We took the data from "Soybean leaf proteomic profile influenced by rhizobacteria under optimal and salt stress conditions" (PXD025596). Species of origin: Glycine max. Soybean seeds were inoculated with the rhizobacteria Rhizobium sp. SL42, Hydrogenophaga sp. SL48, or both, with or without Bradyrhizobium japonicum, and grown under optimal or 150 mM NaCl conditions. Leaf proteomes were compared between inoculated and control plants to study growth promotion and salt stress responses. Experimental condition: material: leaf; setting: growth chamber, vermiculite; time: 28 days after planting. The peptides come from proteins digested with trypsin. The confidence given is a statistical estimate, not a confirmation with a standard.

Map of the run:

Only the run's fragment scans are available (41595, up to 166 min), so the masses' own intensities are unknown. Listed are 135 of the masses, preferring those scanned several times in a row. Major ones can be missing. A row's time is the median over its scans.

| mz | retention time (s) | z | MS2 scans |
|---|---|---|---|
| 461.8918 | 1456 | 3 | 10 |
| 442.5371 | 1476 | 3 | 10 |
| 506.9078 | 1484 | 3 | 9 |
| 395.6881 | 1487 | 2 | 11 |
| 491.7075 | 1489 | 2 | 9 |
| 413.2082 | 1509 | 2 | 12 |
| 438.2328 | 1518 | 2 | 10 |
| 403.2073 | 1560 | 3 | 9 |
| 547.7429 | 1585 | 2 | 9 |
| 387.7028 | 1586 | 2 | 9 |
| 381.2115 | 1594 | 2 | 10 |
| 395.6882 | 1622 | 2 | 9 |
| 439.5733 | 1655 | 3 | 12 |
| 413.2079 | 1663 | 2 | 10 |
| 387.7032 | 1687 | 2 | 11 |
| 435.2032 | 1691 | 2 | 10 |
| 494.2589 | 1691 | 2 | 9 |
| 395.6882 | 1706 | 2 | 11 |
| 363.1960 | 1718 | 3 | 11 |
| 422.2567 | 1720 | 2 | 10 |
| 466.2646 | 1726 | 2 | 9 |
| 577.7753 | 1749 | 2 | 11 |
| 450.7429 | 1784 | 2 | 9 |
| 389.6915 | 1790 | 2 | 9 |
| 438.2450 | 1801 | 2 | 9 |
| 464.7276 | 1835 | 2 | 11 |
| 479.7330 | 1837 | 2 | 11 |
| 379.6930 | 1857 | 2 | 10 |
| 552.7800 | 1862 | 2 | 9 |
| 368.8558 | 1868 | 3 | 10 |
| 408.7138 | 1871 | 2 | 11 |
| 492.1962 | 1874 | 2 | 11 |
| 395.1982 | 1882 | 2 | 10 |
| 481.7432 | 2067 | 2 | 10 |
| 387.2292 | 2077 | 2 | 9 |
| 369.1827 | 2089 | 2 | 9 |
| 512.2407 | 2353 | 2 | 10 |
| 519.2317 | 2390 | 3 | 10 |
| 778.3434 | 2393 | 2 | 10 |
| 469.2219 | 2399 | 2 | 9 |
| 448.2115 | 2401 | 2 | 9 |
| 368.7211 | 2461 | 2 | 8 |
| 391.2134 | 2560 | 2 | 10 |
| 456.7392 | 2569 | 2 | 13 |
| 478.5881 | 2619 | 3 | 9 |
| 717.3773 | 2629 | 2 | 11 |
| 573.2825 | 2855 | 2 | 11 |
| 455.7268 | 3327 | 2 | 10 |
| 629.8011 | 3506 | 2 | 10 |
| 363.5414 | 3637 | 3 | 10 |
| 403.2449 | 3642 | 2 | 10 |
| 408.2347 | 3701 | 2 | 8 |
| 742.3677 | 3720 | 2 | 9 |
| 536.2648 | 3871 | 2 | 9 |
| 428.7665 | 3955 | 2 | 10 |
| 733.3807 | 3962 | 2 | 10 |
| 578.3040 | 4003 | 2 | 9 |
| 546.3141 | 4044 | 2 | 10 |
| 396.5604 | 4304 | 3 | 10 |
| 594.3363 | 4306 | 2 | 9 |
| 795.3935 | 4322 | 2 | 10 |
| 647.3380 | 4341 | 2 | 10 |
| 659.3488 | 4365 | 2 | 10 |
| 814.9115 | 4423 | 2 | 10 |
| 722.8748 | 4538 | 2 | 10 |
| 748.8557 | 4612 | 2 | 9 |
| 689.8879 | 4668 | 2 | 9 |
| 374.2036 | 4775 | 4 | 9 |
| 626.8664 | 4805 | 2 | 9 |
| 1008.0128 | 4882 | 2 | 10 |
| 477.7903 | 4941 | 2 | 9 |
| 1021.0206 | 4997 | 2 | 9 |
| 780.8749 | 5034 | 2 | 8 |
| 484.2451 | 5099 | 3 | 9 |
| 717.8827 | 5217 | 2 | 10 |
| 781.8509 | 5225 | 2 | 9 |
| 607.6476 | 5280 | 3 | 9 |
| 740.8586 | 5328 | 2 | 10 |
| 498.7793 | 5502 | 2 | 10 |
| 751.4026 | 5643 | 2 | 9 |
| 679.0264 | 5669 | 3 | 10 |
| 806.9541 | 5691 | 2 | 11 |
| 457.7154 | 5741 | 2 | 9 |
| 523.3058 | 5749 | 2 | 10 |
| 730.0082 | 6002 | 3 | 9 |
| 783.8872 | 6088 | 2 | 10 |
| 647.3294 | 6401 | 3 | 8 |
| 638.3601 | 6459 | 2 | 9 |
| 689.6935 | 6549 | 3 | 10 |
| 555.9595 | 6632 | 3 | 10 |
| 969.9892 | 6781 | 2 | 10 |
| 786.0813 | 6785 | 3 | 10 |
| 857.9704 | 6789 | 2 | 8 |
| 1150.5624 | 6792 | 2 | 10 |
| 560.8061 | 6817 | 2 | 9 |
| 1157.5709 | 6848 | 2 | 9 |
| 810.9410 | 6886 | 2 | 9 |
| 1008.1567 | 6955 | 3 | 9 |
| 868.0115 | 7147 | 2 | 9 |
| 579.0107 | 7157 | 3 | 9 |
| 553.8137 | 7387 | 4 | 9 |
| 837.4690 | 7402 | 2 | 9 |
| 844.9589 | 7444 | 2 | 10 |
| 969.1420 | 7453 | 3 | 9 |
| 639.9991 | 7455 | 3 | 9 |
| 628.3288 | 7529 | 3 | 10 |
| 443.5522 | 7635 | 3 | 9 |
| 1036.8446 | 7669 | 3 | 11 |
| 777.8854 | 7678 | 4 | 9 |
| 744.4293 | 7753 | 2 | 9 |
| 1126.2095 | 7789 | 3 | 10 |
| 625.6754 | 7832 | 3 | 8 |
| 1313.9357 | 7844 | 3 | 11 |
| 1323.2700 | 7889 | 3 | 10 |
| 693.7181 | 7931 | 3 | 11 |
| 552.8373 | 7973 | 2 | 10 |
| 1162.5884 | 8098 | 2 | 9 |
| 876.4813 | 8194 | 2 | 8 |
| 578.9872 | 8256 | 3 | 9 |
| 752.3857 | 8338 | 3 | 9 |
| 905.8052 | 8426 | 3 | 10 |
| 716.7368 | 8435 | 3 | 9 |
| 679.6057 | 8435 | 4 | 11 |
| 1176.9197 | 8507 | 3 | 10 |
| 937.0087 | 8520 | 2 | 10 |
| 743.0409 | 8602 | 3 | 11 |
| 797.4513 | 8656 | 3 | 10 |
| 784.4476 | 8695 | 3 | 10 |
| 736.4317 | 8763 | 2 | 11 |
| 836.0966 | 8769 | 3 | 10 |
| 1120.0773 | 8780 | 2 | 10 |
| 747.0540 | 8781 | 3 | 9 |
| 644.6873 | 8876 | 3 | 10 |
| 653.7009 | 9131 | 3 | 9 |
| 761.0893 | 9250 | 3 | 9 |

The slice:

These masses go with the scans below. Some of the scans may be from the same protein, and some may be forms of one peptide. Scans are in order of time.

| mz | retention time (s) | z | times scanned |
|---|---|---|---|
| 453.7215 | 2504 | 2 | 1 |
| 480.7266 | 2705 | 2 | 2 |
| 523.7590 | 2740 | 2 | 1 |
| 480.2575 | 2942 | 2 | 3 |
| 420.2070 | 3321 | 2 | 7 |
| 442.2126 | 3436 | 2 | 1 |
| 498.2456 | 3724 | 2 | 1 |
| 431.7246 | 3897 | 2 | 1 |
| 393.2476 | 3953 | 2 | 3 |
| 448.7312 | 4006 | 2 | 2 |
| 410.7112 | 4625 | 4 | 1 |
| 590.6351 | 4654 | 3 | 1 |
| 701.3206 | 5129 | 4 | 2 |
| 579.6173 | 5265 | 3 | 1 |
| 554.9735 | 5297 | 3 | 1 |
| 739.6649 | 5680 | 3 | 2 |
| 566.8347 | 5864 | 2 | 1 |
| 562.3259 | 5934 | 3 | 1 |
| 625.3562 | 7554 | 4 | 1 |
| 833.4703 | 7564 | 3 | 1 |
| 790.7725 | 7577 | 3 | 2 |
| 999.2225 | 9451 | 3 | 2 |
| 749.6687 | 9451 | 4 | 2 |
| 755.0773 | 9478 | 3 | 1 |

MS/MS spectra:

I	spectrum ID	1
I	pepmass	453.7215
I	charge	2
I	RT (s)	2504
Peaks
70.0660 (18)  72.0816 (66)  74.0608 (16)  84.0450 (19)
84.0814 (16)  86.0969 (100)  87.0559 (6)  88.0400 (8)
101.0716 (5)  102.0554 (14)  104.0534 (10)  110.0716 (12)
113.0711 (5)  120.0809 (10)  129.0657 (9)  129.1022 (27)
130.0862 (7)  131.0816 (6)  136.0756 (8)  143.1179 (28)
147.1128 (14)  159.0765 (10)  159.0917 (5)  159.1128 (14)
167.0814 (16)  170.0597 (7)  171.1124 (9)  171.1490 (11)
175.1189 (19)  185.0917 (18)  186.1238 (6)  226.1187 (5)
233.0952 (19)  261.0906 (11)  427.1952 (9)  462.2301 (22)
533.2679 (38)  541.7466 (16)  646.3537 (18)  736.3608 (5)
Hits:
1) EMIAGTER, 0.99
Source protein: glutamate--tRNA ligase (LOC100809656, I1LAX4)
Peak identities: Imm-T at 74.0608, Imm-E-H2O at 84.0450, Imm-L/I at 86.0969, a1 at 102.0554, Imm-M at 104.0534, y1 at 175.1189, a2 at 233.0952, b2 at 261.0906, y4 at 462.2301, y5 at 533.2679, y6 at 646.3537

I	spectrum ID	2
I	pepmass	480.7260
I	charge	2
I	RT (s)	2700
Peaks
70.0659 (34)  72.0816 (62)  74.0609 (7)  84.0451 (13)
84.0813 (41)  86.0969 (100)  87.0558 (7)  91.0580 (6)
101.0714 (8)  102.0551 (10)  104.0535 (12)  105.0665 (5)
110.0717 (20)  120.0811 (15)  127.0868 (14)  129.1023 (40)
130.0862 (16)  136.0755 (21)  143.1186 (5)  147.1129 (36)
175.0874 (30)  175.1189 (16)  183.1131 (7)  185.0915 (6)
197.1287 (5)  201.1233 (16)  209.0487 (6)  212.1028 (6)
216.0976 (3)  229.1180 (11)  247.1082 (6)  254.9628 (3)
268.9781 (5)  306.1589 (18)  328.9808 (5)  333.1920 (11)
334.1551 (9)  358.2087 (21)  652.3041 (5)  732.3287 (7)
Hits:
1) LDMQDPNK, 0.90
Source protein: glutamate--tRNA ligase (LOC100809656, I1LAX4)
Peak identities: Imm-P at 70.0659, Imm-Q-NH3 at 84.0451, Imm-K-NH3 at 84.0813, Imm-L/I at 86.0969, Imm-N at 87.0558, Imm-Q at 101.0714, Imm-M at 104.0535, y1-H2O at 129.1023, y1-NH3 at 130.0862, y1 at 147.1129, a2 at 201.1233, b2 at 229.1180, y3 at 358.2087, y6 at 732.3287

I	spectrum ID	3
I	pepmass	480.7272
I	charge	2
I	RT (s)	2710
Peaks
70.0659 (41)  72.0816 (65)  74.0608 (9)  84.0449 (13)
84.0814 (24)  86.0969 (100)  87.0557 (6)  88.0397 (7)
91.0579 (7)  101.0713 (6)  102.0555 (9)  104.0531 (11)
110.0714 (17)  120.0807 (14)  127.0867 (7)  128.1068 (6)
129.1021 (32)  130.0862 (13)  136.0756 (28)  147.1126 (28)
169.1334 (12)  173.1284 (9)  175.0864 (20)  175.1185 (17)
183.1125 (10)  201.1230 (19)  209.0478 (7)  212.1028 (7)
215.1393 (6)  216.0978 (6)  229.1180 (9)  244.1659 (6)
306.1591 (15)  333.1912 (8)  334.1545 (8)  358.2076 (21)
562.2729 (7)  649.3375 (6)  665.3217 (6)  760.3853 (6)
The same precursor as scan 2 and at about the same time. The peaks in common include that scan's b2, y1 and y3.
Hits:
1) LDMQDPNK, 0.90
Source protein: glutamate--tRNA ligase (LOC100809656, I1LAX4)
Peak identities: Imm-P at 70.0659, Imm-Q-NH3 at 84.0449, Imm-K-NH3 at 84.0814, Imm-L/I at 86.0969, Imm-N at 87.0557, Imm-D at 88.0397, Imm-Q at 101.0713, Imm-M at 104.0531, y1-H2O at 129.1021, y1-NH3 at 130.0862, y1 at 147.1126, a2 at 201.1230, b2 at 229.1180, y3 at 358.2076

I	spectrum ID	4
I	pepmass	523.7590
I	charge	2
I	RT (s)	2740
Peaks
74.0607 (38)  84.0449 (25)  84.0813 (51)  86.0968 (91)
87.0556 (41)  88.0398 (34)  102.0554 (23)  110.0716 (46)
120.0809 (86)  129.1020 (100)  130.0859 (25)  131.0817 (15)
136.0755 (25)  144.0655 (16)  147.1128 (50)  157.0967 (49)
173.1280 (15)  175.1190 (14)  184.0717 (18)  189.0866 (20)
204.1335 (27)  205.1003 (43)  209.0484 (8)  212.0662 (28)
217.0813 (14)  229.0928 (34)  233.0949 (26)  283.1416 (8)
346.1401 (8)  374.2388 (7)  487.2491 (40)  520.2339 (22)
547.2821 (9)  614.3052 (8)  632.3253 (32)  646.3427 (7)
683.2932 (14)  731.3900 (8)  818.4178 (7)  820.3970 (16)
Hits:
1) NNSVEENLK, 0.99
Source protein: glutamate--tRNA ligase (LOC100809656, I1LAX4)
Peak identities: Imm-E-H2O at 84.0449, Imm-K-NH3 at 84.0813, Imm-L/I at 86.0968, a1 at 87.0556, Imm-E at 102.0554, y1-H2O at 129.1020, y1-NH3 at 130.0859, y1 at 147.1128, b2-NH3 at 212.0662, b2 at 229.0928, y3 at 374.2388, y5-H2O at 614.3052, y5 at 632.3253, y6 at 731.3900, y7 at 818.4178

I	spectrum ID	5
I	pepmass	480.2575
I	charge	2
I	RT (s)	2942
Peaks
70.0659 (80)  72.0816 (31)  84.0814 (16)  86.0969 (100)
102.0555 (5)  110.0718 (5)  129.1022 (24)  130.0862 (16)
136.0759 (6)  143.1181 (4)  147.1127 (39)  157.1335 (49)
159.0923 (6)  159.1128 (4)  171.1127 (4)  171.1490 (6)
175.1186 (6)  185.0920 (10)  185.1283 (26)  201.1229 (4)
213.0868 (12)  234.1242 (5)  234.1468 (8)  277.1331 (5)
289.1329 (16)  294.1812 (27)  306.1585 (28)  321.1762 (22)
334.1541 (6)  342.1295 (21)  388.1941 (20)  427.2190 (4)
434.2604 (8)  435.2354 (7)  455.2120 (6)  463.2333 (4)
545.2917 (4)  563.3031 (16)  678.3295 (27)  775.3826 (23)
Hits:
1) LAPDEISSK, 0.99
Source protein: 2,4-dienoyl-CoA reductase [(3E)-enoyl-CoA-producing] (LOC100793630, C6TMK2)
Peak identities: Imm-P at 70.0659, Imm-K-NH3 at 84.0814, Imm-L/I at 86.0969, Imm-E at 102.0555, y1-H2O at 129.1022, y1-NH3 at 130.0862, y1 at 147.1127, a2 at 157.1335, internal PD-CO at 185.0920, b2 at 185.1283, internal IS at 201.1229, internal PD at 213.0868, y2 at 234.1468, y3 at 321.1762, internal PDE at 342.1295, y7++ at 388.1941, y4 at 434.2604, internal PDEI at 455.2120, y5-H2O at 545.2917, y5 at 563.3031, y6 at 678.3295, y7 at 775.3826

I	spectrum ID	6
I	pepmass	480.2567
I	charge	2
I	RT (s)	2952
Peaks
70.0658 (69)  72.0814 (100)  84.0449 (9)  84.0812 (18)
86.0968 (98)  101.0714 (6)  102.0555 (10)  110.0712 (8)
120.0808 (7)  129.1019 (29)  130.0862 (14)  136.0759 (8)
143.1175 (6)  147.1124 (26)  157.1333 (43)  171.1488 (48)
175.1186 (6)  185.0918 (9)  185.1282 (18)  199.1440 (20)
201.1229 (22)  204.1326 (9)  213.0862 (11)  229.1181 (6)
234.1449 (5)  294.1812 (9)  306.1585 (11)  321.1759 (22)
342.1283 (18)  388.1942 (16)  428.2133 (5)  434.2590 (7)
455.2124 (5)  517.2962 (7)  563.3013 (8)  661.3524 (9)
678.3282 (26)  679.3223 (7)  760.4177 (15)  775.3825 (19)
Same precursor as scan 5 and at about the same time. The peaks in common include scan 5's y1, y2, y3, y4, y5, y6, y7 and y7++.
Hits:
1) LAPDEISSK, 0.99
Source protein: 2,4-dienoyl-CoA reductase [(3E)-enoyl-CoA-producing] (LOC100793630, C6TMK2)
Peak identities: Imm-P at 70.0658, Imm-E-H2O at 84.0449, Imm-K-NH3 at 84.0812, Imm-L/I at 86.0968, Imm-E at 102.0555, y1-H2O at 129.1019, y1-NH3 at 130.0862, y1 at 147.1124, a2 at 157.1333, internal PD-CO at 185.0918, b2 at 185.1282, internal IS at 201.1229, internal PD at 213.0862, y2 at 234.1449, y3 at 321.1759, internal PDE at 342.1283, y7++ at 388.1942, y4 at 434.2590, internal PDEI at 455.2124, y5 at 563.3013, y6 at 678.3282, y7 at 775.3825

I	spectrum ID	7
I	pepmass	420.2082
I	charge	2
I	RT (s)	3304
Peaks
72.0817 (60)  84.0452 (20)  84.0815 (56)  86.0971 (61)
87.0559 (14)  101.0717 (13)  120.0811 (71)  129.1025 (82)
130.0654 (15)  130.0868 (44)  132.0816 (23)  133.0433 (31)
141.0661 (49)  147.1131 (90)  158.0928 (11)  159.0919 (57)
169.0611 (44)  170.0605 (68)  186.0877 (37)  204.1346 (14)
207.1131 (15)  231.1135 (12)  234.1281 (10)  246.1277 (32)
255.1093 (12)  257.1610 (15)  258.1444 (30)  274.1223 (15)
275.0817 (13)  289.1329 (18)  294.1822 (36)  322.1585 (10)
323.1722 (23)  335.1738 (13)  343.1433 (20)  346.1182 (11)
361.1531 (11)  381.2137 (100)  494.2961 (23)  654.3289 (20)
Hits:
1) ANC(+57.02)ISFK, 0.99
Source protein: UDP-arabinopyranose mutase (LOC100784882, A0A0R0FDT6)
Peak identities: Imm-K-NH3 at 84.0815, Imm-L/I at 86.0971, Imm-N at 87.0559, Imm-F at 120.0811, y1-H2O at 129.1025, y1-NH3 at 130.0868, Imm-C(cam) at 133.0433, y1 at 147.1131, a2 at 158.0928, b2-NH3 at 169.0611, b2 at 186.0877, internal C(+57.02)I-CO at 246.1277, internal C(+57.02)I at 274.1223, internal NC(+57.02) at 275.0817, y2 at 294.1822, internal C(+57.02)IS-H2O at 343.1433, b3 at 346.1182, internal C(+57.02)IS at 361.1531, y3 at 381.2137, y4 at 494.2961, y5 at 654.3289

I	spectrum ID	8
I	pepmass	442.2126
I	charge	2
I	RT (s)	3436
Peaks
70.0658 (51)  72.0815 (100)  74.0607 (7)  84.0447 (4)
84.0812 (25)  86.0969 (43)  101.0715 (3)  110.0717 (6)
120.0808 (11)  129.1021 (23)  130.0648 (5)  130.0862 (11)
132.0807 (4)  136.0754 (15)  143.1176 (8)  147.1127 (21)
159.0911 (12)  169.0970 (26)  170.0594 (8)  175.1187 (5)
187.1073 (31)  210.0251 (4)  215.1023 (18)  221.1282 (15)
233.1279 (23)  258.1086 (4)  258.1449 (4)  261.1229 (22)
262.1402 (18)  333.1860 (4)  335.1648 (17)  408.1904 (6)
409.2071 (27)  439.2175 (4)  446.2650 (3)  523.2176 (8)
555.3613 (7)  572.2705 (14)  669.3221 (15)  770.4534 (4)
Hits:
1) VDPYFDK, 0.99
Source protein: UDP-arabinopyranose mutase (LOC100784882, A0A0R0FDT6)
Peak identities: Imm-P at 70.0658, Imm-V at 72.0815, Imm-K-NH3 at 84.0812, Imm-F at 120.0808, y1-H2O at 129.1021, y1-NH3 at 130.0862, Imm-Y at 136.0754, y1 at 147.1127, a2 at 187.1073, b2 at 215.1023, internal PY-CO at 233.1279, internal PY at 261.1229, y2 at 262.1402, y5++ at 335.1648, internal PYF at 408.1904, y3 at 409.2071, internal DPYF at 523.2176, y4 at 572.2705, y5 at 669.3221

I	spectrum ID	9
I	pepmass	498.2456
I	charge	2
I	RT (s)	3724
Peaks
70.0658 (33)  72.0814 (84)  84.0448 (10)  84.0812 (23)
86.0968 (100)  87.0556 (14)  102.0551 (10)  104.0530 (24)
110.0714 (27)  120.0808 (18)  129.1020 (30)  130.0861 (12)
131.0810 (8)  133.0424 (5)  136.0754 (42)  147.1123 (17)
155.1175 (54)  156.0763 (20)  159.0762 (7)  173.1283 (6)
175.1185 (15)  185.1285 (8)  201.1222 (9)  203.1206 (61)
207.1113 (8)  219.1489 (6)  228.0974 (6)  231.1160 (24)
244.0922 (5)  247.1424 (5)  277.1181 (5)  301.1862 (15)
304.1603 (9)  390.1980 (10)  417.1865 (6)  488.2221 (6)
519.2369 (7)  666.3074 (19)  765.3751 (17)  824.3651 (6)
Hits:
1) VMVFENEK, 0.99
Source protein: Aspartic proteinase Asp1 (LOC100783051, I1KNX3)
Peak identities: Imm-V at 72.0814, Imm-E-H2O at 84.0448, Imm-K-NH3 at 84.0812, Imm-N at 87.0556, Imm-E at 102.0551, Imm-M at 104.0530, Imm-F at 120.0808, y1-H2O at 129.1020, y1-NH3 at 130.0861, y1 at 147.1123, a2 at 203.1206, b2 at 231.1160, y3 at 390.1980, y4 at 519.2369, y5 at 666.3074, y6 at 765.3751

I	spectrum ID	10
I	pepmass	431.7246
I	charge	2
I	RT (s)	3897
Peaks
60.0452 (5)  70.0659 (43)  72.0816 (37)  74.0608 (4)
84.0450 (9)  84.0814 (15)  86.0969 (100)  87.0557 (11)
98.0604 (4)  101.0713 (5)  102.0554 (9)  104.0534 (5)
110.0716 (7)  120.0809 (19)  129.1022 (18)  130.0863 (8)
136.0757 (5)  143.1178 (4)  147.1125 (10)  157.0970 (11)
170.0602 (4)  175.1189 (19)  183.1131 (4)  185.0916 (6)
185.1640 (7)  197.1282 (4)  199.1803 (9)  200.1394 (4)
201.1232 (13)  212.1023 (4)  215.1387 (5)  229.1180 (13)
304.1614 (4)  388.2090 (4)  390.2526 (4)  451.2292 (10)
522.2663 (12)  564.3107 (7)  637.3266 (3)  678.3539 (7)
Hits:
1) SPNIFER, 0.99
Source protein: Uncharacterized protein (LOC100500421, I1KUS3)
Peak identities: a1 at 60.0452, Imm-P at 70.0659, Imm-E-H2O at 84.0450, Imm-L/I at 86.0969, Imm-N at 87.0557, Imm-E at 102.0554, Imm-F at 120.0809, a2 at 157.0970, y1 at 175.1189, b2 at 185.0916, internal PN at 212.1023, y2 at 304.1614, y6++ at 388.2090, y3 at 451.2292, y4 at 564.3107, y5 at 678.3539

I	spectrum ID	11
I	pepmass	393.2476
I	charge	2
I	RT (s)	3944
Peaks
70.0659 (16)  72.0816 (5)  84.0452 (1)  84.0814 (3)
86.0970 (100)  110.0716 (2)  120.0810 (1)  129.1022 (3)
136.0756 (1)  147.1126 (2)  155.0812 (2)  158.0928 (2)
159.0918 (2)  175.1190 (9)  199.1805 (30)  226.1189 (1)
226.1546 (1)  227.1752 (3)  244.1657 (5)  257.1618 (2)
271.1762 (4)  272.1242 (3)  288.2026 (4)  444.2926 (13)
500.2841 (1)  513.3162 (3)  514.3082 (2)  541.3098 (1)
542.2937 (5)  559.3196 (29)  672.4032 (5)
Hits:
1) LIDVLGR, 0.80
2) LLVPTSR, 0.10
Another sequence also explains some of the peaks.
Source protein: Sulfite exporter TauE/SafE family protein (GLYMA_14G142300, K7M6Q4), if the peptide is right
Peak identities under the best match: Imm-V at 72.0816, Imm-L/I at 86.0970, y1-NH3 at 158.0928, y1 at 175.1190, a2 at 199.1805, b2 at 227.1752, y4 at 444.2926, y5-H2O at 541.3098, y5-NH3 at 542.2937, y5 at 559.3196, y6 at 672.4032

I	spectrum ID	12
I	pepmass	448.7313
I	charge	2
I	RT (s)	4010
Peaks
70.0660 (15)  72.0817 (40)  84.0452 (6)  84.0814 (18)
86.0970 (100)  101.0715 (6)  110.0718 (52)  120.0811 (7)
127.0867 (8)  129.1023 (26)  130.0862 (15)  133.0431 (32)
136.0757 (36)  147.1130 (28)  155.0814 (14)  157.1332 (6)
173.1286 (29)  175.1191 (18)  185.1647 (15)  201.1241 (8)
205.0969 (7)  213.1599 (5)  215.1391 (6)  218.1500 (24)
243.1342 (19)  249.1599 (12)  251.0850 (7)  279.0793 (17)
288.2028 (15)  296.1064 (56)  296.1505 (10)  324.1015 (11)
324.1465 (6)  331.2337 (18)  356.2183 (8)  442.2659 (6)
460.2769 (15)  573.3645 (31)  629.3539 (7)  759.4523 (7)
Hits:
1) C(+57.02)YIELAK, 0.99
Source protein: UDP-arabinopyranose mutase (LOC100784882, A0A0R0FDT6)
Peak identities: Imm-E-H2O at 84.0452, Imm-K-NH3 at 84.0814, Imm-L/I at 86.0970, y1-H2O at 129.1023, y1-NH3 at 130.0862, a1 at 133.0431, Imm-Y at 136.0757, y1 at 147.1130, y2-NH3 at 201.1241, internal IE-CO at 215.1391, y2 at 218.1500, internal IE at 243.1342, a2 at 296.1064, b2 at 324.1015, y3 at 331.2337, internal IEL at 356.2183, y4-H2O at 442.2659, y4 at 460.2769, y5 at 573.3645

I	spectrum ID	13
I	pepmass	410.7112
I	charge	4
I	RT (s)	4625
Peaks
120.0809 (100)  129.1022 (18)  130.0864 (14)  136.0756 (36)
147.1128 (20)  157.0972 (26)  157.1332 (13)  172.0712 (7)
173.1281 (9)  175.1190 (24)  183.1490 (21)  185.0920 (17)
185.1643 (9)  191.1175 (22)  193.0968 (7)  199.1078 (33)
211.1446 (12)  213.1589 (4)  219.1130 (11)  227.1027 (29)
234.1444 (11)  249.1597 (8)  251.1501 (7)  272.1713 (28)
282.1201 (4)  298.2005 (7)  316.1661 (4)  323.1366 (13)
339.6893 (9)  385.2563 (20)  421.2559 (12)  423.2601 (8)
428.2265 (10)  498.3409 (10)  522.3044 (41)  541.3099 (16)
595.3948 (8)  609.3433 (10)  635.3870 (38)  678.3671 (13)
Hits:
1) FAPEPSGYLHIGHSK, 0.99
Source protein: glutamate--tRNA ligase (LOC100809656, I1LAX4)
Peak identities: Imm-F at 120.0809, y1-H2O at 129.1022, y1-NH3 at 130.0864, Imm-Y at 136.0756, y1 at 147.1128, a2 at 191.1175, b2 at 219.1130, y2 at 234.1444, internal GHS at 282.1201, b3 at 316.1661, y6++ at 339.6893, internal LHIG at 421.2559, y4 at 428.2265, y5 at 541.3099, y6 at 678.3671

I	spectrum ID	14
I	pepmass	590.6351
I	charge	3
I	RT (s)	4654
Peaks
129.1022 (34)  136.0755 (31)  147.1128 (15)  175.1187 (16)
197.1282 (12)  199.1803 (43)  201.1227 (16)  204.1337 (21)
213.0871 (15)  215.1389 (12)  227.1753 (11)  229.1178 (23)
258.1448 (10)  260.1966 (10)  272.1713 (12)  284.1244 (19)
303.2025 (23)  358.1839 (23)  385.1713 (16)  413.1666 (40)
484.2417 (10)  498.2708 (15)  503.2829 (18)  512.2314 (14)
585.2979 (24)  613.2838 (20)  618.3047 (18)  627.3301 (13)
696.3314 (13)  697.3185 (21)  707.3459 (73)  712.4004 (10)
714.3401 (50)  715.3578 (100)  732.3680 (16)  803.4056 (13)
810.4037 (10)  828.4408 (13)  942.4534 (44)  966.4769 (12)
Hits:
1) GGSKPSAEIDLPDAEVGK, 0.99
Source protein: glutamate--tRNA ligase (LOC100809656, I1LAX4)
Peak identities: y1-H2O at 129.1022, y1 at 147.1128, internal ID-CO at 201.1227, y2 at 204.1337, internal PD at 213.0871, internal ID at 229.1178, internal PDA at 284.1244, y3 at 303.2025, y7++ at 358.1839, internal PSAE at 385.1713, internal PDAE at 413.1666, y5 at 503.2829, internal PDAEV at 512.2314, b7 at 585.2979, internal PSAEID at 613.2838, y6 at 618.3047, b8-H2O at 696.3314, b8-NH3 at 697.3185, b8 at 714.3401, y7 at 715.3578, b9-NH3 at 810.4037, y8 at 828.4408, b10 at 942.4534

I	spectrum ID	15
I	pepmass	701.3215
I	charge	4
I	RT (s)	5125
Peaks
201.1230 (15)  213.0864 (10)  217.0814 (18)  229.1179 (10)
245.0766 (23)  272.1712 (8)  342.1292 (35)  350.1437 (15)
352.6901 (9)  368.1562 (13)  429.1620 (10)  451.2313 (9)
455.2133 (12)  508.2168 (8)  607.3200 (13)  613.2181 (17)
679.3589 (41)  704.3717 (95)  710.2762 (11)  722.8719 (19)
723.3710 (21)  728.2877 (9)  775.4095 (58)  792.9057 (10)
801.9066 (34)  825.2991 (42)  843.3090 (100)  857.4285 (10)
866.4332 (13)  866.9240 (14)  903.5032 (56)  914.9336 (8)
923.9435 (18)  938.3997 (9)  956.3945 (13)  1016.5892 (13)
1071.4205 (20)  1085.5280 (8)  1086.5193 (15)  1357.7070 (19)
Hits:
1) ETHGTSDDIDEGTSPDEIKAPGVFER, 0.99
Source protein: Uncharacterized protein (LOC100500421, I1KUS3)
Peak identities: internal DI-CO at 201.1230, b2-H2O at 213.0864, internal DE-CO at 217.0814, internal DI at 229.1179, internal DE at 245.0766, internal PDE at 342.1292, b3-H2O at 350.1437, y6++ at 352.6901, b3 at 368.1562, internal SPDE at 429.1620, y3 at 451.2313, internal PDEI at 455.2133, b5-H2O at 508.2168, y5 at 607.3200, y12++ at 679.3589, y6 at 704.3717, b7-H2O at 710.2762, y13++ at 722.8719, y13++ 13C at 723.3710, b7 at 728.2877, y7 at 775.4095, y15-H2O++ at 792.9057, y15++ at 801.9066, b8-H2O at 825.2991, b8 at 843.3090, y16-H2O++ at 857.4285, y16++ at 866.4332, y8 at 903.5032, y17-H2O++ at 914.9336, y17++ at 923.9435, b9 at 956.3945, y9 at 1016.5892, b10 at 1071.4205, y12 at 1357.7070

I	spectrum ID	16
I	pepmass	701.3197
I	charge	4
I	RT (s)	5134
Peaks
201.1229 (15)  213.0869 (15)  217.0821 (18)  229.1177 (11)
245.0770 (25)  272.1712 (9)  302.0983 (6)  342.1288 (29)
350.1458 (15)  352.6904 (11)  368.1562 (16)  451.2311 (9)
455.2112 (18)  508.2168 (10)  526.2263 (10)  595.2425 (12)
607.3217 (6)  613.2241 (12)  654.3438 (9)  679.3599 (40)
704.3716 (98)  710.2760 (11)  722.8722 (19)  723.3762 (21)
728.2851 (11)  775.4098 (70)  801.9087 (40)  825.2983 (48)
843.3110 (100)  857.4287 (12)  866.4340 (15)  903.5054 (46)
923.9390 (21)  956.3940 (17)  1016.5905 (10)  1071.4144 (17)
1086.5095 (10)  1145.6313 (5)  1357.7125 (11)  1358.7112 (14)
Same precursor as scan 15 and at about the same time. Recurring here: that scan's y8, y9, y12, y12++, y13++, y15++, y16++ and y17++.
Hits:
1) ETHGTSDDIDEGTSPDEIKAPGVFER, 0.99
Source protein: Uncharacterized protein (LOC100500421, I1KUS3)
Peak identities: internal DI-CO at 201.1229, b2-H2O at 213.0869, internal DE-CO at 217.0821, internal DI at 229.1177, internal DE at 245.0770, internal DEG at 302.0983, internal PDE at 342.1288, b3-H2O at 350.1458, y6++ at 352.6904, b3 at 368.1562, y3 at 451.2311, internal PDEI at 455.2112, b5-H2O at 508.2168, b5 at 526.2263, b6-H2O at 595.2425, y5 at 607.3217, internal PDEIKA at 654.3438, y12++ at 679.3599, y6 at 704.3716, b7-H2O at 710.2760, y13++ at 722.8722, y13++ 13C at 723.3762, b7 at 728.2851, y7 at 775.4098, y15++ at 801.9087, b8-H2O at 825.2983, b8 at 843.3110, y16-H2O++ at 857.4287, y16++ at 866.4340, y8 at 903.5054, y17++ at 923.9390, b9 at 956.3940, y9 at 1016.5905, b10 at 1071.4144, y20-H2O++ at 1086.5095, y10 at 1145.6313, y12 at 1357.7125, y12 13C at 1358.7112

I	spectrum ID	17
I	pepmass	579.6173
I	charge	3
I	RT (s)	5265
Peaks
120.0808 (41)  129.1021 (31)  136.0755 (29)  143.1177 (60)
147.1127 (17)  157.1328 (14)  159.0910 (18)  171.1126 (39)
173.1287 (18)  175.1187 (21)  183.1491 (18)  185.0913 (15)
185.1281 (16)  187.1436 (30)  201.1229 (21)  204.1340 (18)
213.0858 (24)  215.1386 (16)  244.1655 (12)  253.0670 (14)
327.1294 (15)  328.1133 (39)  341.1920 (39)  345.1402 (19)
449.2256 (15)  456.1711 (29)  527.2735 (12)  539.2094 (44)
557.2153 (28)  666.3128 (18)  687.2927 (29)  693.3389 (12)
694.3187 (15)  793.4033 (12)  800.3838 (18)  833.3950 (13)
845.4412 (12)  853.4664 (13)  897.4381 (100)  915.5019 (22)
Hits:
1) VAPDDQTLPLC(+57.02)WHGK, 0.99
Source protein: Aspartic proteinase Asp1 (LOC100783051, I1KNX3)
Peak identities: y1-H2O at 129.1021, a2 at 143.1177, y1 at 147.1127, Imm-W at 159.0910, b2 at 171.1126, y2 at 204.1340, internal DQT-H2O at 327.1294, internal PDD at 328.1133, y3 at 341.1920, internal DQT at 345.1402, y7++ at 449.2256, internal PDDQ at 456.1711, y4 at 527.2735, internal PDDQT at 557.2153, y6 at 800.3838, y7 at 897.4381

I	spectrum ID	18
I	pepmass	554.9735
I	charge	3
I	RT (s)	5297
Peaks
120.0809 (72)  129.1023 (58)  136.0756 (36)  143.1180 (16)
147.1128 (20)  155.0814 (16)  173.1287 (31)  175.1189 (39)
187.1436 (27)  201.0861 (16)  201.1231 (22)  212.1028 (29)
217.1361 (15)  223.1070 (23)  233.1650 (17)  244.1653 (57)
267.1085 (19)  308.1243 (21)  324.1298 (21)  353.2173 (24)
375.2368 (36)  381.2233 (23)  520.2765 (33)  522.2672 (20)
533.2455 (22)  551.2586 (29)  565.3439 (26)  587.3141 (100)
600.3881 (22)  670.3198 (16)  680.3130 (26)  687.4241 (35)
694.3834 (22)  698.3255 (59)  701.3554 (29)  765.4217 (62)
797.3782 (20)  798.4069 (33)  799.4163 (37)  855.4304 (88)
Hits:
1) VKEEIEAVAEAIHPK, 0.99
Source protein: Uncharacterized protein (LOC100500421, I1KUS3)
Peak identities: y1-H2O at 129.1023, y1 at 147.1128, y2 at 244.1653, y3 at 381.2233, y5 at 565.3439, y6 at 694.3834, y7 at 765.4217, b7 at 799.4163
Apparently also in the isolation window: EHGINFIGPNPDSIR (3+, m/z 555.95): y1 at 175.1189, b2 at 267.1085, b3 at 324.1298, y3 at 375.2368, b5 at 551.2586, y5 at 587.3141, b6 at 698.3255, y6 at 701.3554, y7 at 798.4069, y8 at 855.4304

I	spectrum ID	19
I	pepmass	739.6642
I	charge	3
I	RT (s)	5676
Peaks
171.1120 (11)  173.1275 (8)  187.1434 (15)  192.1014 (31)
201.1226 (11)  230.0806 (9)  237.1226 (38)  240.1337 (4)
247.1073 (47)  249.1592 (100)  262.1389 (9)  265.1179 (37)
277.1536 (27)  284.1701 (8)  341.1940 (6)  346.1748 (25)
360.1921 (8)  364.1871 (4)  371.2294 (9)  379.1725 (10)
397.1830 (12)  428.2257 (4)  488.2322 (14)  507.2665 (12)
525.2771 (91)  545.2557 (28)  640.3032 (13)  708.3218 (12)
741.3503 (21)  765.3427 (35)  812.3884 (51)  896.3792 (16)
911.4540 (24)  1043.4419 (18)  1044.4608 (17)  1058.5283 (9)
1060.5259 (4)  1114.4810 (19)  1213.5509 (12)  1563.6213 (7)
Hits:
1) YIYTIDDDC(+57.02)FVATDPSGHK, 0.99
Source protein: UDP-arabinopyranose mutase (LOC100784882, A0A0R0FDT6)
Peak identities: internal VA at 171.1120, a2 at 249.1592, b2 at 277.1536, y2 at 284.1701, y3 at 341.1940, internal PSGH at 379.1725, y4 at 428.2257, y5-H2O at 507.2665, y5 at 525.2771, y6 at 640.3032, y7 at 741.3503, y8 at 812.3884, y9 at 911.4540, y10 at 1058.5283, y14 at 1563.6213
Apparently also in the isolation window: YTVAFMGYGPEDK (2+, m/z 739.34): y2 at 262.1389, b2 at 265.1179, b3 at 364.1871, y4 at 488.2322, y5 at 545.2557, y6 at 708.3218, y7 at 765.3427, y8 at 896.3792, y9 at 1043.4419, y10 at 1114.4810, y11 at 1213.5509

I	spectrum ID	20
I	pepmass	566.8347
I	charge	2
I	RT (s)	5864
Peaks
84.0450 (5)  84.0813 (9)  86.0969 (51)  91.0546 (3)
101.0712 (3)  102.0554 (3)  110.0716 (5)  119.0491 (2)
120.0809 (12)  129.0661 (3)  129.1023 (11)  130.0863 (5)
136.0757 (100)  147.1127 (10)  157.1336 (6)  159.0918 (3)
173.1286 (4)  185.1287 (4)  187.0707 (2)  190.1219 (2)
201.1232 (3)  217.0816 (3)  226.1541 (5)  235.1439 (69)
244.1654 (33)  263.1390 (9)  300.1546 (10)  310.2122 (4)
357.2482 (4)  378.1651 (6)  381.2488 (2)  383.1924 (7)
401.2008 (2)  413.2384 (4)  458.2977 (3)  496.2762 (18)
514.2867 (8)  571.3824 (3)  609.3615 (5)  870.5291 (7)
Hits:
1) YVDAILTIPK, 0.99
Source protein: a variant or close relative of UDP-arabinopyranose mutase (LOC100784882, A0A0R0FDT6)
Peak identities: Imm-K-NH3 at 84.0813, Imm-L/I at 86.0969, y1-H2O at 129.1023, y1-NH3 at 130.0863, Imm-Y at 136.0757, y1 at 147.1127, internal AI-CO at 157.1336, internal AI at 185.1287, internal DA at 187.0707, y2-H2O at 226.1541, a2 at 235.1439, y2 at 244.1654, b2 at 263.1390, internal DAI at 300.1546, y3 at 357.2482, b3 at 378.1651, internal DAIL at 413.2384, y4 at 458.2977, y5 at 571.3824, y8 at 870.5291

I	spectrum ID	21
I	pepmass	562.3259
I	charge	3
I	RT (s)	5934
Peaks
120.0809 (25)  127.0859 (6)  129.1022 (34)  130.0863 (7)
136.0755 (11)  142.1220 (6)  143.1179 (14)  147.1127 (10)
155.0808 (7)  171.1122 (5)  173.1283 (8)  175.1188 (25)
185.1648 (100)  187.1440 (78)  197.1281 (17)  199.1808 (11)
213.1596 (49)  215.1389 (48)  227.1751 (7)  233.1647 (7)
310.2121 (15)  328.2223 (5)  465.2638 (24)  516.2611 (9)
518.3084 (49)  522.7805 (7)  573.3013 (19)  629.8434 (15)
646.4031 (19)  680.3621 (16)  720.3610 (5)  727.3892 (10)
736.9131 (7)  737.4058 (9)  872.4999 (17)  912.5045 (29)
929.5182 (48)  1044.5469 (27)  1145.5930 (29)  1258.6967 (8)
Hits:
1) VLLTLTDGPEKPFVR, 0.99
Source protein: glutamate--tRNA ligase (LOC100809656, I1LAX4)
Peak identities: Imm-F at 120.0809, internal GP-CO at 127.0859, internal GP at 155.0808, y1 at 175.1188, a2 at 185.1648, internal LT-CO at 187.1440, internal LT-H2O at 197.1281, internal LL-CO at 199.1808, b2 at 213.1596, internal LT at 215.1389, internal LL at 227.1751, internal LLT-H2O at 310.2121, internal LLT at 328.2223, y8++ at 465.2638, y4 at 518.3084, y9++ at 522.7805, y10++ at 573.3013, y11++ at 629.8434, y5 at 646.4031, y12++ at 680.3621, y13++ at 736.9131, y7 at 872.4999, y8 at 929.5182, y9 at 1044.5469, y10 at 1145.5930

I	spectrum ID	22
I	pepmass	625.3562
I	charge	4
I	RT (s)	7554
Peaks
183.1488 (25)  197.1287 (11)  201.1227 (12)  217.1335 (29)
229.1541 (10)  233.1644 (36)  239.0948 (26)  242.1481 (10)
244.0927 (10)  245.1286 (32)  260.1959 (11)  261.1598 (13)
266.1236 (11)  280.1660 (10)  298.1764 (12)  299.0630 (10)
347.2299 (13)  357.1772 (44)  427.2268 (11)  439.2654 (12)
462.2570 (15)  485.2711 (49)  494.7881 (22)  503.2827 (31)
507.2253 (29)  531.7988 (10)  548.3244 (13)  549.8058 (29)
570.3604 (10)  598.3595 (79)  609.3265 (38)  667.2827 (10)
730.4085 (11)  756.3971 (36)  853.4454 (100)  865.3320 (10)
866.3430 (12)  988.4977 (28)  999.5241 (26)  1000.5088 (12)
Hits:
1) KLQDILPSIIHQLGPDNLENLK, 0.90
Source protein: Nascent polypeptide-associated complex subunit beta (GLYMA_11G114000, A0A0R4J4H3)
Peak identities: y2 at 260.1959, internal LPS-H2O at 280.1660, internal LPS at 298.1764, internal LQD at 357.1772, b8-H2O++ at 439.2654, b4 at 485.2711, y4 at 503.2827, a5 at 570.3604, b5 at 598.3595, y6 at 730.4085, y9 at 999.5241

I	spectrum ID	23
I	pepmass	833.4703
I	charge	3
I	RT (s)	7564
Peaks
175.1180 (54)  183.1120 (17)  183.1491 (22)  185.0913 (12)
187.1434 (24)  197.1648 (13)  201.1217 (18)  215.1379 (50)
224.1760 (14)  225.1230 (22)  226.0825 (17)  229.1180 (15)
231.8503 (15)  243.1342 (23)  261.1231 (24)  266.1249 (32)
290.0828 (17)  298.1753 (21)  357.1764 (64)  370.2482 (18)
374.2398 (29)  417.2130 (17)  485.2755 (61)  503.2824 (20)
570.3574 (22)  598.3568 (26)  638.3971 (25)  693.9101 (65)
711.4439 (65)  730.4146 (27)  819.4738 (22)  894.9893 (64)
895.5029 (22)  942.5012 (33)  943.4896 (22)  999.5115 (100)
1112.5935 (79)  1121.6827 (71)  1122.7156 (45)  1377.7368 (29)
The same neutral mass as scan 22, in a different charge state and at about the same time. Recurring here: that scan's b4, b5, y4, y6 and y9.
Hits:
1) KLQDILPSIIHQLGPDNLENLK, 0.99
Source protein: Nascent polypeptide-associated complex subunit beta (GLYMA_11G114000, A0A0R4J4H3)
Peak identities: internal SI-H2O at 183.1120, internal PS at 185.0913, internal SI at 201.1217, internal LE-CO at 215.1379, b2-H2O at 224.1760, internal LE-H2O at 225.1230, internal DI at 229.1180, internal LE at 243.1342, internal HQ at 266.1249, internal LPS at 298.1753, internal LQD at 357.1764, b3 at 370.2482, y3 at 374.2398, b4 at 485.2755, y4 at 503.2824, b5 at 598.3568, b12++ at 693.9101, b6 at 711.4439, y6 at 730.4146, y8 at 942.5012, y9 at 999.5115, y10 at 1112.5935, b10 at 1121.6827, y12 at 1377.7368

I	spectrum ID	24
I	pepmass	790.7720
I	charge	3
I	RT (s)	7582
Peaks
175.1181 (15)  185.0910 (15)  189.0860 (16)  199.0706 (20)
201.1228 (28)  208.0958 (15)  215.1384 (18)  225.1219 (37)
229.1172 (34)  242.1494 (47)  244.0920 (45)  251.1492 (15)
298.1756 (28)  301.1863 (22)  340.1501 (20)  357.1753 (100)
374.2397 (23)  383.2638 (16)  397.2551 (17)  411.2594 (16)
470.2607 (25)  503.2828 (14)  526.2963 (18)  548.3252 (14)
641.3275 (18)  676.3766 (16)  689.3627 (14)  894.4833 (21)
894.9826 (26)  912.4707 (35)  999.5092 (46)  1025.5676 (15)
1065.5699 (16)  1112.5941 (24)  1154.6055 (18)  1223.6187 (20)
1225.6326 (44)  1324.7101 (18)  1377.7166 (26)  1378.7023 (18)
Relative to scan 23, the neutral mass is about 128.09 Da lighter. The peaks in common include scan 23's y3, y4, y9, y10 and y12. Shifted by that mass: that scan's b3 to 242.1494 (b2 here), b4 to 357.1753 (b3 here), b5 to 470.2607 (b4 here).
Hits:
1) LQDILPSIIHQLGPDNLENLK, 0.90
Source protein: Nascent polypeptide-associated complex subunit beta (GLYMA_11G114000, A0A0R4J4H3)
Peak identities: internal PS at 185.0910, internal SI at 201.1228, b2-NH3 at 225.1219, internal DI at 229.1172, b2 at 242.1494, internal QD at 244.0920, internal IH at 251.1492, internal LPS at 298.1756, b3-NH3 at 340.1501, b3 at 357.1753, y3 at 374.2397, internal ILPS at 411.2594, b4 at 470.2607, y4 at 503.2828, internal PSIIHQ at 676.3766, y12++ at 689.3627, y16++ at 894.4833, y16++ 13C at 894.9826, y9 at 999.5092, y10 at 1112.5941, y11-NH3 at 1223.6187, y12 at 1377.7166
Apparently also in the isolation window: DTNDGTEQALVAELSALDEHLK (3+, m/z 790.39): y3 at 397.2551, y4 at 526.2963, y5 at 641.3275, y9 at 1025.5676, y10 at 1154.6055, y12 at 1324.7101

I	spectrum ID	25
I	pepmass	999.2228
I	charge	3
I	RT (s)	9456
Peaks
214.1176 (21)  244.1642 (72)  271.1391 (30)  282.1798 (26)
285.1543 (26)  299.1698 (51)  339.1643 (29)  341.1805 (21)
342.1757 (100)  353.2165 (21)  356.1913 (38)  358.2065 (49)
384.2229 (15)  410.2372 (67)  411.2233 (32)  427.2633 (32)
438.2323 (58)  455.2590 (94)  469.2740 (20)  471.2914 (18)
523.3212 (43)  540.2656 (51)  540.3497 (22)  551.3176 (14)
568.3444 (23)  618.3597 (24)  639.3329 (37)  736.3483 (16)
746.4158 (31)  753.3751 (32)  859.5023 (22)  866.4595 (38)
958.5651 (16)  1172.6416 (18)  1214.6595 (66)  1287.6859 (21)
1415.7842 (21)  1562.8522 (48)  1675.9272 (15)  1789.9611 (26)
Hits:
1) IGVNAIPAIEEVNIFKDDVVIQFLNPK, 0.99
Source protein: Nascent polypeptide-associated complex subunit beta (GLYMA_11G114000, A0A0R4J4H3)
Peak identities: internal VN at 214.1176, y2 at 244.1642, internal GVN at 271.1391, internal AIP at 282.1798, internal VNA at 285.1543, internal NAI at 299.1698, y3-NH3 at 341.1805, internal GVNA at 342.1757, internal AIPA at 353.2165, y3 at 358.2065, b4 at 384.2229, internal PAIE at 411.2233, a5 at 427.2633, b5-NH3 at 438.2323, b5 at 455.2590, y4 at 471.2914, internal PAIEE at 540.2656, a6 at 540.3497, b6-NH3 at 551.3176, b6 at 568.3444, y5 at 618.3597, internal PAIEEV at 639.3329, y6 at 746.4158, y7 at 859.5023, y8 at 958.5651, y21++ at 1214.6595, y11 at 1287.6859, y12 at 1415.7842, y13 at 1562.8522, y14 at 1675.9272, y15 at 1789.9611

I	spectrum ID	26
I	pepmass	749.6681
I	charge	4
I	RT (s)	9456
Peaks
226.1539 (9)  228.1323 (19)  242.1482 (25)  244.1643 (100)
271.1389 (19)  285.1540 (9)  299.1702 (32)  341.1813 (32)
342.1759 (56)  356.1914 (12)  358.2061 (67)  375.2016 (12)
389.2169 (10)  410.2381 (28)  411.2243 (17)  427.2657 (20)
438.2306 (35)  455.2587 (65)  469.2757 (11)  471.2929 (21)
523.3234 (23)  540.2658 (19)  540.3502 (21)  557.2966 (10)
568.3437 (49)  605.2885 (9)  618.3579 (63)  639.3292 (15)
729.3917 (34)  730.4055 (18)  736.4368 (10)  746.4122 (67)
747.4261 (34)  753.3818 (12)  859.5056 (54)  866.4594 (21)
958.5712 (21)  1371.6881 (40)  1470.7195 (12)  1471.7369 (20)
The same neutral mass as scan 25, in a different charge state and at about the same time. The peaks in common include that scan's b6, y2, y3, y4, y5, y6, y7 and y8.
Hits:
1) IGVNAIPAIEEVNIFKDDVVIQFLNPK, 0.90
Source protein: Nascent polypeptide-associated complex subunit beta (GLYMA_11G114000, A0A0R4J4H3)
Peak identities: y2-H2O at 226.1539, internal NI at 228.1323, internal IQ at 242.1482, y2 at 244.1643, internal GVN at 271.1389, internal VNA at 285.1540, internal NAI at 299.1702, y3-NH3 at 341.1813, internal GVNA at 342.1759, y3 at 358.2061, internal NIF at 375.2016, internal IQF at 389.2169, internal PAIE at 411.2243, a5 at 427.2657, b5-NH3 at 438.2306, b5 at 455.2587, y4 at 471.2929, internal PAIEE at 540.2658, a6 at 540.3502, b6 at 568.3437, y5 at 618.3579, internal PAIEEV at 639.3292, y6-NH3 at 729.3917, b8 at 736.4368, y6 at 746.4122, y7 at 859.5056, y8 at 958.5712

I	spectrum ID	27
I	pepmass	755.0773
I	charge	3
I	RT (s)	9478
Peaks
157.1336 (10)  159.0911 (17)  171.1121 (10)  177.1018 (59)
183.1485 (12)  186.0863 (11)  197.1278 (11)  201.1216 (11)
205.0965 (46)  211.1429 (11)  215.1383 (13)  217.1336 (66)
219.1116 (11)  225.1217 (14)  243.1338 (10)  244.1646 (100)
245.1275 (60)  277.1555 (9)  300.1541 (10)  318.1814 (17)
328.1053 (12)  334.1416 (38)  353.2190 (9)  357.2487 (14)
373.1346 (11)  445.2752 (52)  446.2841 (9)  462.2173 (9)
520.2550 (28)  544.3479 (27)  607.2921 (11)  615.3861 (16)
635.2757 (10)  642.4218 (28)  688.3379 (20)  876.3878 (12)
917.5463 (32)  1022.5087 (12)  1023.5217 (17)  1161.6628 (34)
Hits:
1) GIFWQEDIIPFFQSVVLPK, 0.90
Source protein: UDP-arabinopyranose mutase (LOC100784882, A0A0R0FDT6)
Peak identities: Imm-W at 159.0911, b2 at 171.1121, y2 at 244.1646, b3 at 318.1814, y3 at 357.2487, internal QED at 373.1346, internal PFFQ at 520.2550, y6 at 642.4218, b7 at 876.3878, y8 at 917.5463, y10 at 1161.6628
Apparently also in the isolation window: GFEVLYMVDAIDEYAVGQLK (3+, m/z 754.05): b2 at 205.0965, b3 at 334.1416, y4 at 445.2752, y5 at 544.3479, y9 at 1022.5087

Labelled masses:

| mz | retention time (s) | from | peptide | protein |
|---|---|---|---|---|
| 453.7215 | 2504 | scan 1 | EMIAGTER | glutamate--tRNA ligase (I1LAX4) |
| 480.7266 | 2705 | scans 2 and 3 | LDMQDPNK | glutamate--tRNA ligase (I1LAX4) |
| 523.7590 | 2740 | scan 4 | NNSVEENLK | glutamate--tRNA ligase (I1LAX4) |
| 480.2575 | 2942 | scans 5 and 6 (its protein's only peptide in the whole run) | LAPDEISSK | 2,4-dienoyl-CoA reductase [(3E)-enoyl-CoA-producing] (C6TMK2) (rests on one peptide) |
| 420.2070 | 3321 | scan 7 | ANC(+57.02)ISFK | UDP-arabinopyranose mutase (A0A0R0FDT6) |
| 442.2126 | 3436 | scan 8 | VDPYFDK | UDP-arabinopyranose mutase (A0A0R0FDT6) |
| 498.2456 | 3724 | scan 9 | VMVFENEK | Aspartic proteinase Asp1 (I1KNX3) |
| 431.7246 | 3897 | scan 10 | SPNIFER | Uncharacterized protein (I1KUS3) |
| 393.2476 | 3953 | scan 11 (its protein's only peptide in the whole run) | LIDVLGR (uncertain) | Sulfite exporter TauE/SafE family protein (K7M6Q4), if the peptide is right (rests on one peptide) |
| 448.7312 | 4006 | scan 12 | C(+57.02)YIELAK | UDP-arabinopyranose mutase (A0A0R0FDT6) |
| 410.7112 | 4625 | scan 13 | FAPEPSGYLHIGHSK | glutamate--tRNA ligase (I1LAX4) |
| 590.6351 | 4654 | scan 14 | GGSKPSAEIDLPDAEVGK | glutamate--tRNA ligase (I1LAX4) |
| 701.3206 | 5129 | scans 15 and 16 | ETHGTSDDIDEGTSPDEIKAPGVFER | Uncharacterized protein (I1KUS3) |
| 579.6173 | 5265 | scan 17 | VAPDDQTLPLC(+57.02)WHGK | Aspartic proteinase Asp1 (I1KNX3) |
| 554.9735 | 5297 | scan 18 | VKEEIEAVAEAIHPK | Uncharacterized protein (I1KUS3) |
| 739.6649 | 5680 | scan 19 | YIYTIDDDC(+57.02)FVATDPSGHK | UDP-arabinopyranose mutase (A0A0R0FDT6) |
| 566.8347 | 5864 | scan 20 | YVDAILTIPK | a variant or close relative of UDP-arabinopyranose mutase (A0A0R0FDT6) |
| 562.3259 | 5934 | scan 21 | VLLTLTDGPEKPFVR | glutamate--tRNA ligase (I1LAX4) |
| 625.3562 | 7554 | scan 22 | KLQDILPSIIHQLGPDNLENLK | Nascent polypeptide-associated complex subunit beta (A0A0R4J4H3) |
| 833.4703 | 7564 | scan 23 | KLQDILPSIIHQLGPDNLENLK | Nascent polypeptide-associated complex subunit beta (A0A0R4J4H3) |
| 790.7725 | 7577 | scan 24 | LQDILPSIIHQLGPDNLENLK | Nascent polypeptide-associated complex subunit beta (A0A0R4J4H3) |
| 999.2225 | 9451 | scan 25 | IGVNAIPAIEEVNIFKDDVVIQFLNPK | Nascent polypeptide-associated complex subunit beta (A0A0R4J4H3) |
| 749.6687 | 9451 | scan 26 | IGVNAIPAIEEVNIFKDDVVIQFLNPK | Nascent polypeptide-associated complex subunit beta (A0A0R4J4H3) |
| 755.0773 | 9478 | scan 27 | GIFWQEDIIPFFQSVVLPK | UDP-arabinopyranose mutase (A0A0R0FDT6) |

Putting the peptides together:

- Scans 1, 2, 3, 4, 13, 14 and 21: 6 peptides of glutamate--tRNA ligase (LOC100809656, I1LAX4). These scans cover residues 207-224, 229-243, 340-348, 352-359, 369-376 and 543-557 of its 733 residues.
- Scans 7, 8, 12, 19, 20 and 27: 6 peptides of UDP-arabinopyranose mutase (LOC100784882, A0A0R0FDT6) or of its close relatives.
- Scans 9 and 17: 2 peptides of Aspartic proteinase Asp1 (LOC100783051, I1KNX3). These scans cover residues 316-330 and 403-410 of its 431 residues.
- Scans 10, 15, 16 and 18: 3 peptides of Uncharacterized protein (LOC100500421, I1KUS3). These scans cover residues 19-25 and 45-85 of its 98 residues.
- Scans 22, 23, 24, 25 and 26: 3 peptides of Nascent polypeptide-associated complex subunit beta (GLYMA_11G114000, A0A0R4J4H3). These scans cover residues 46-72 and 92-113 of its 162 residues.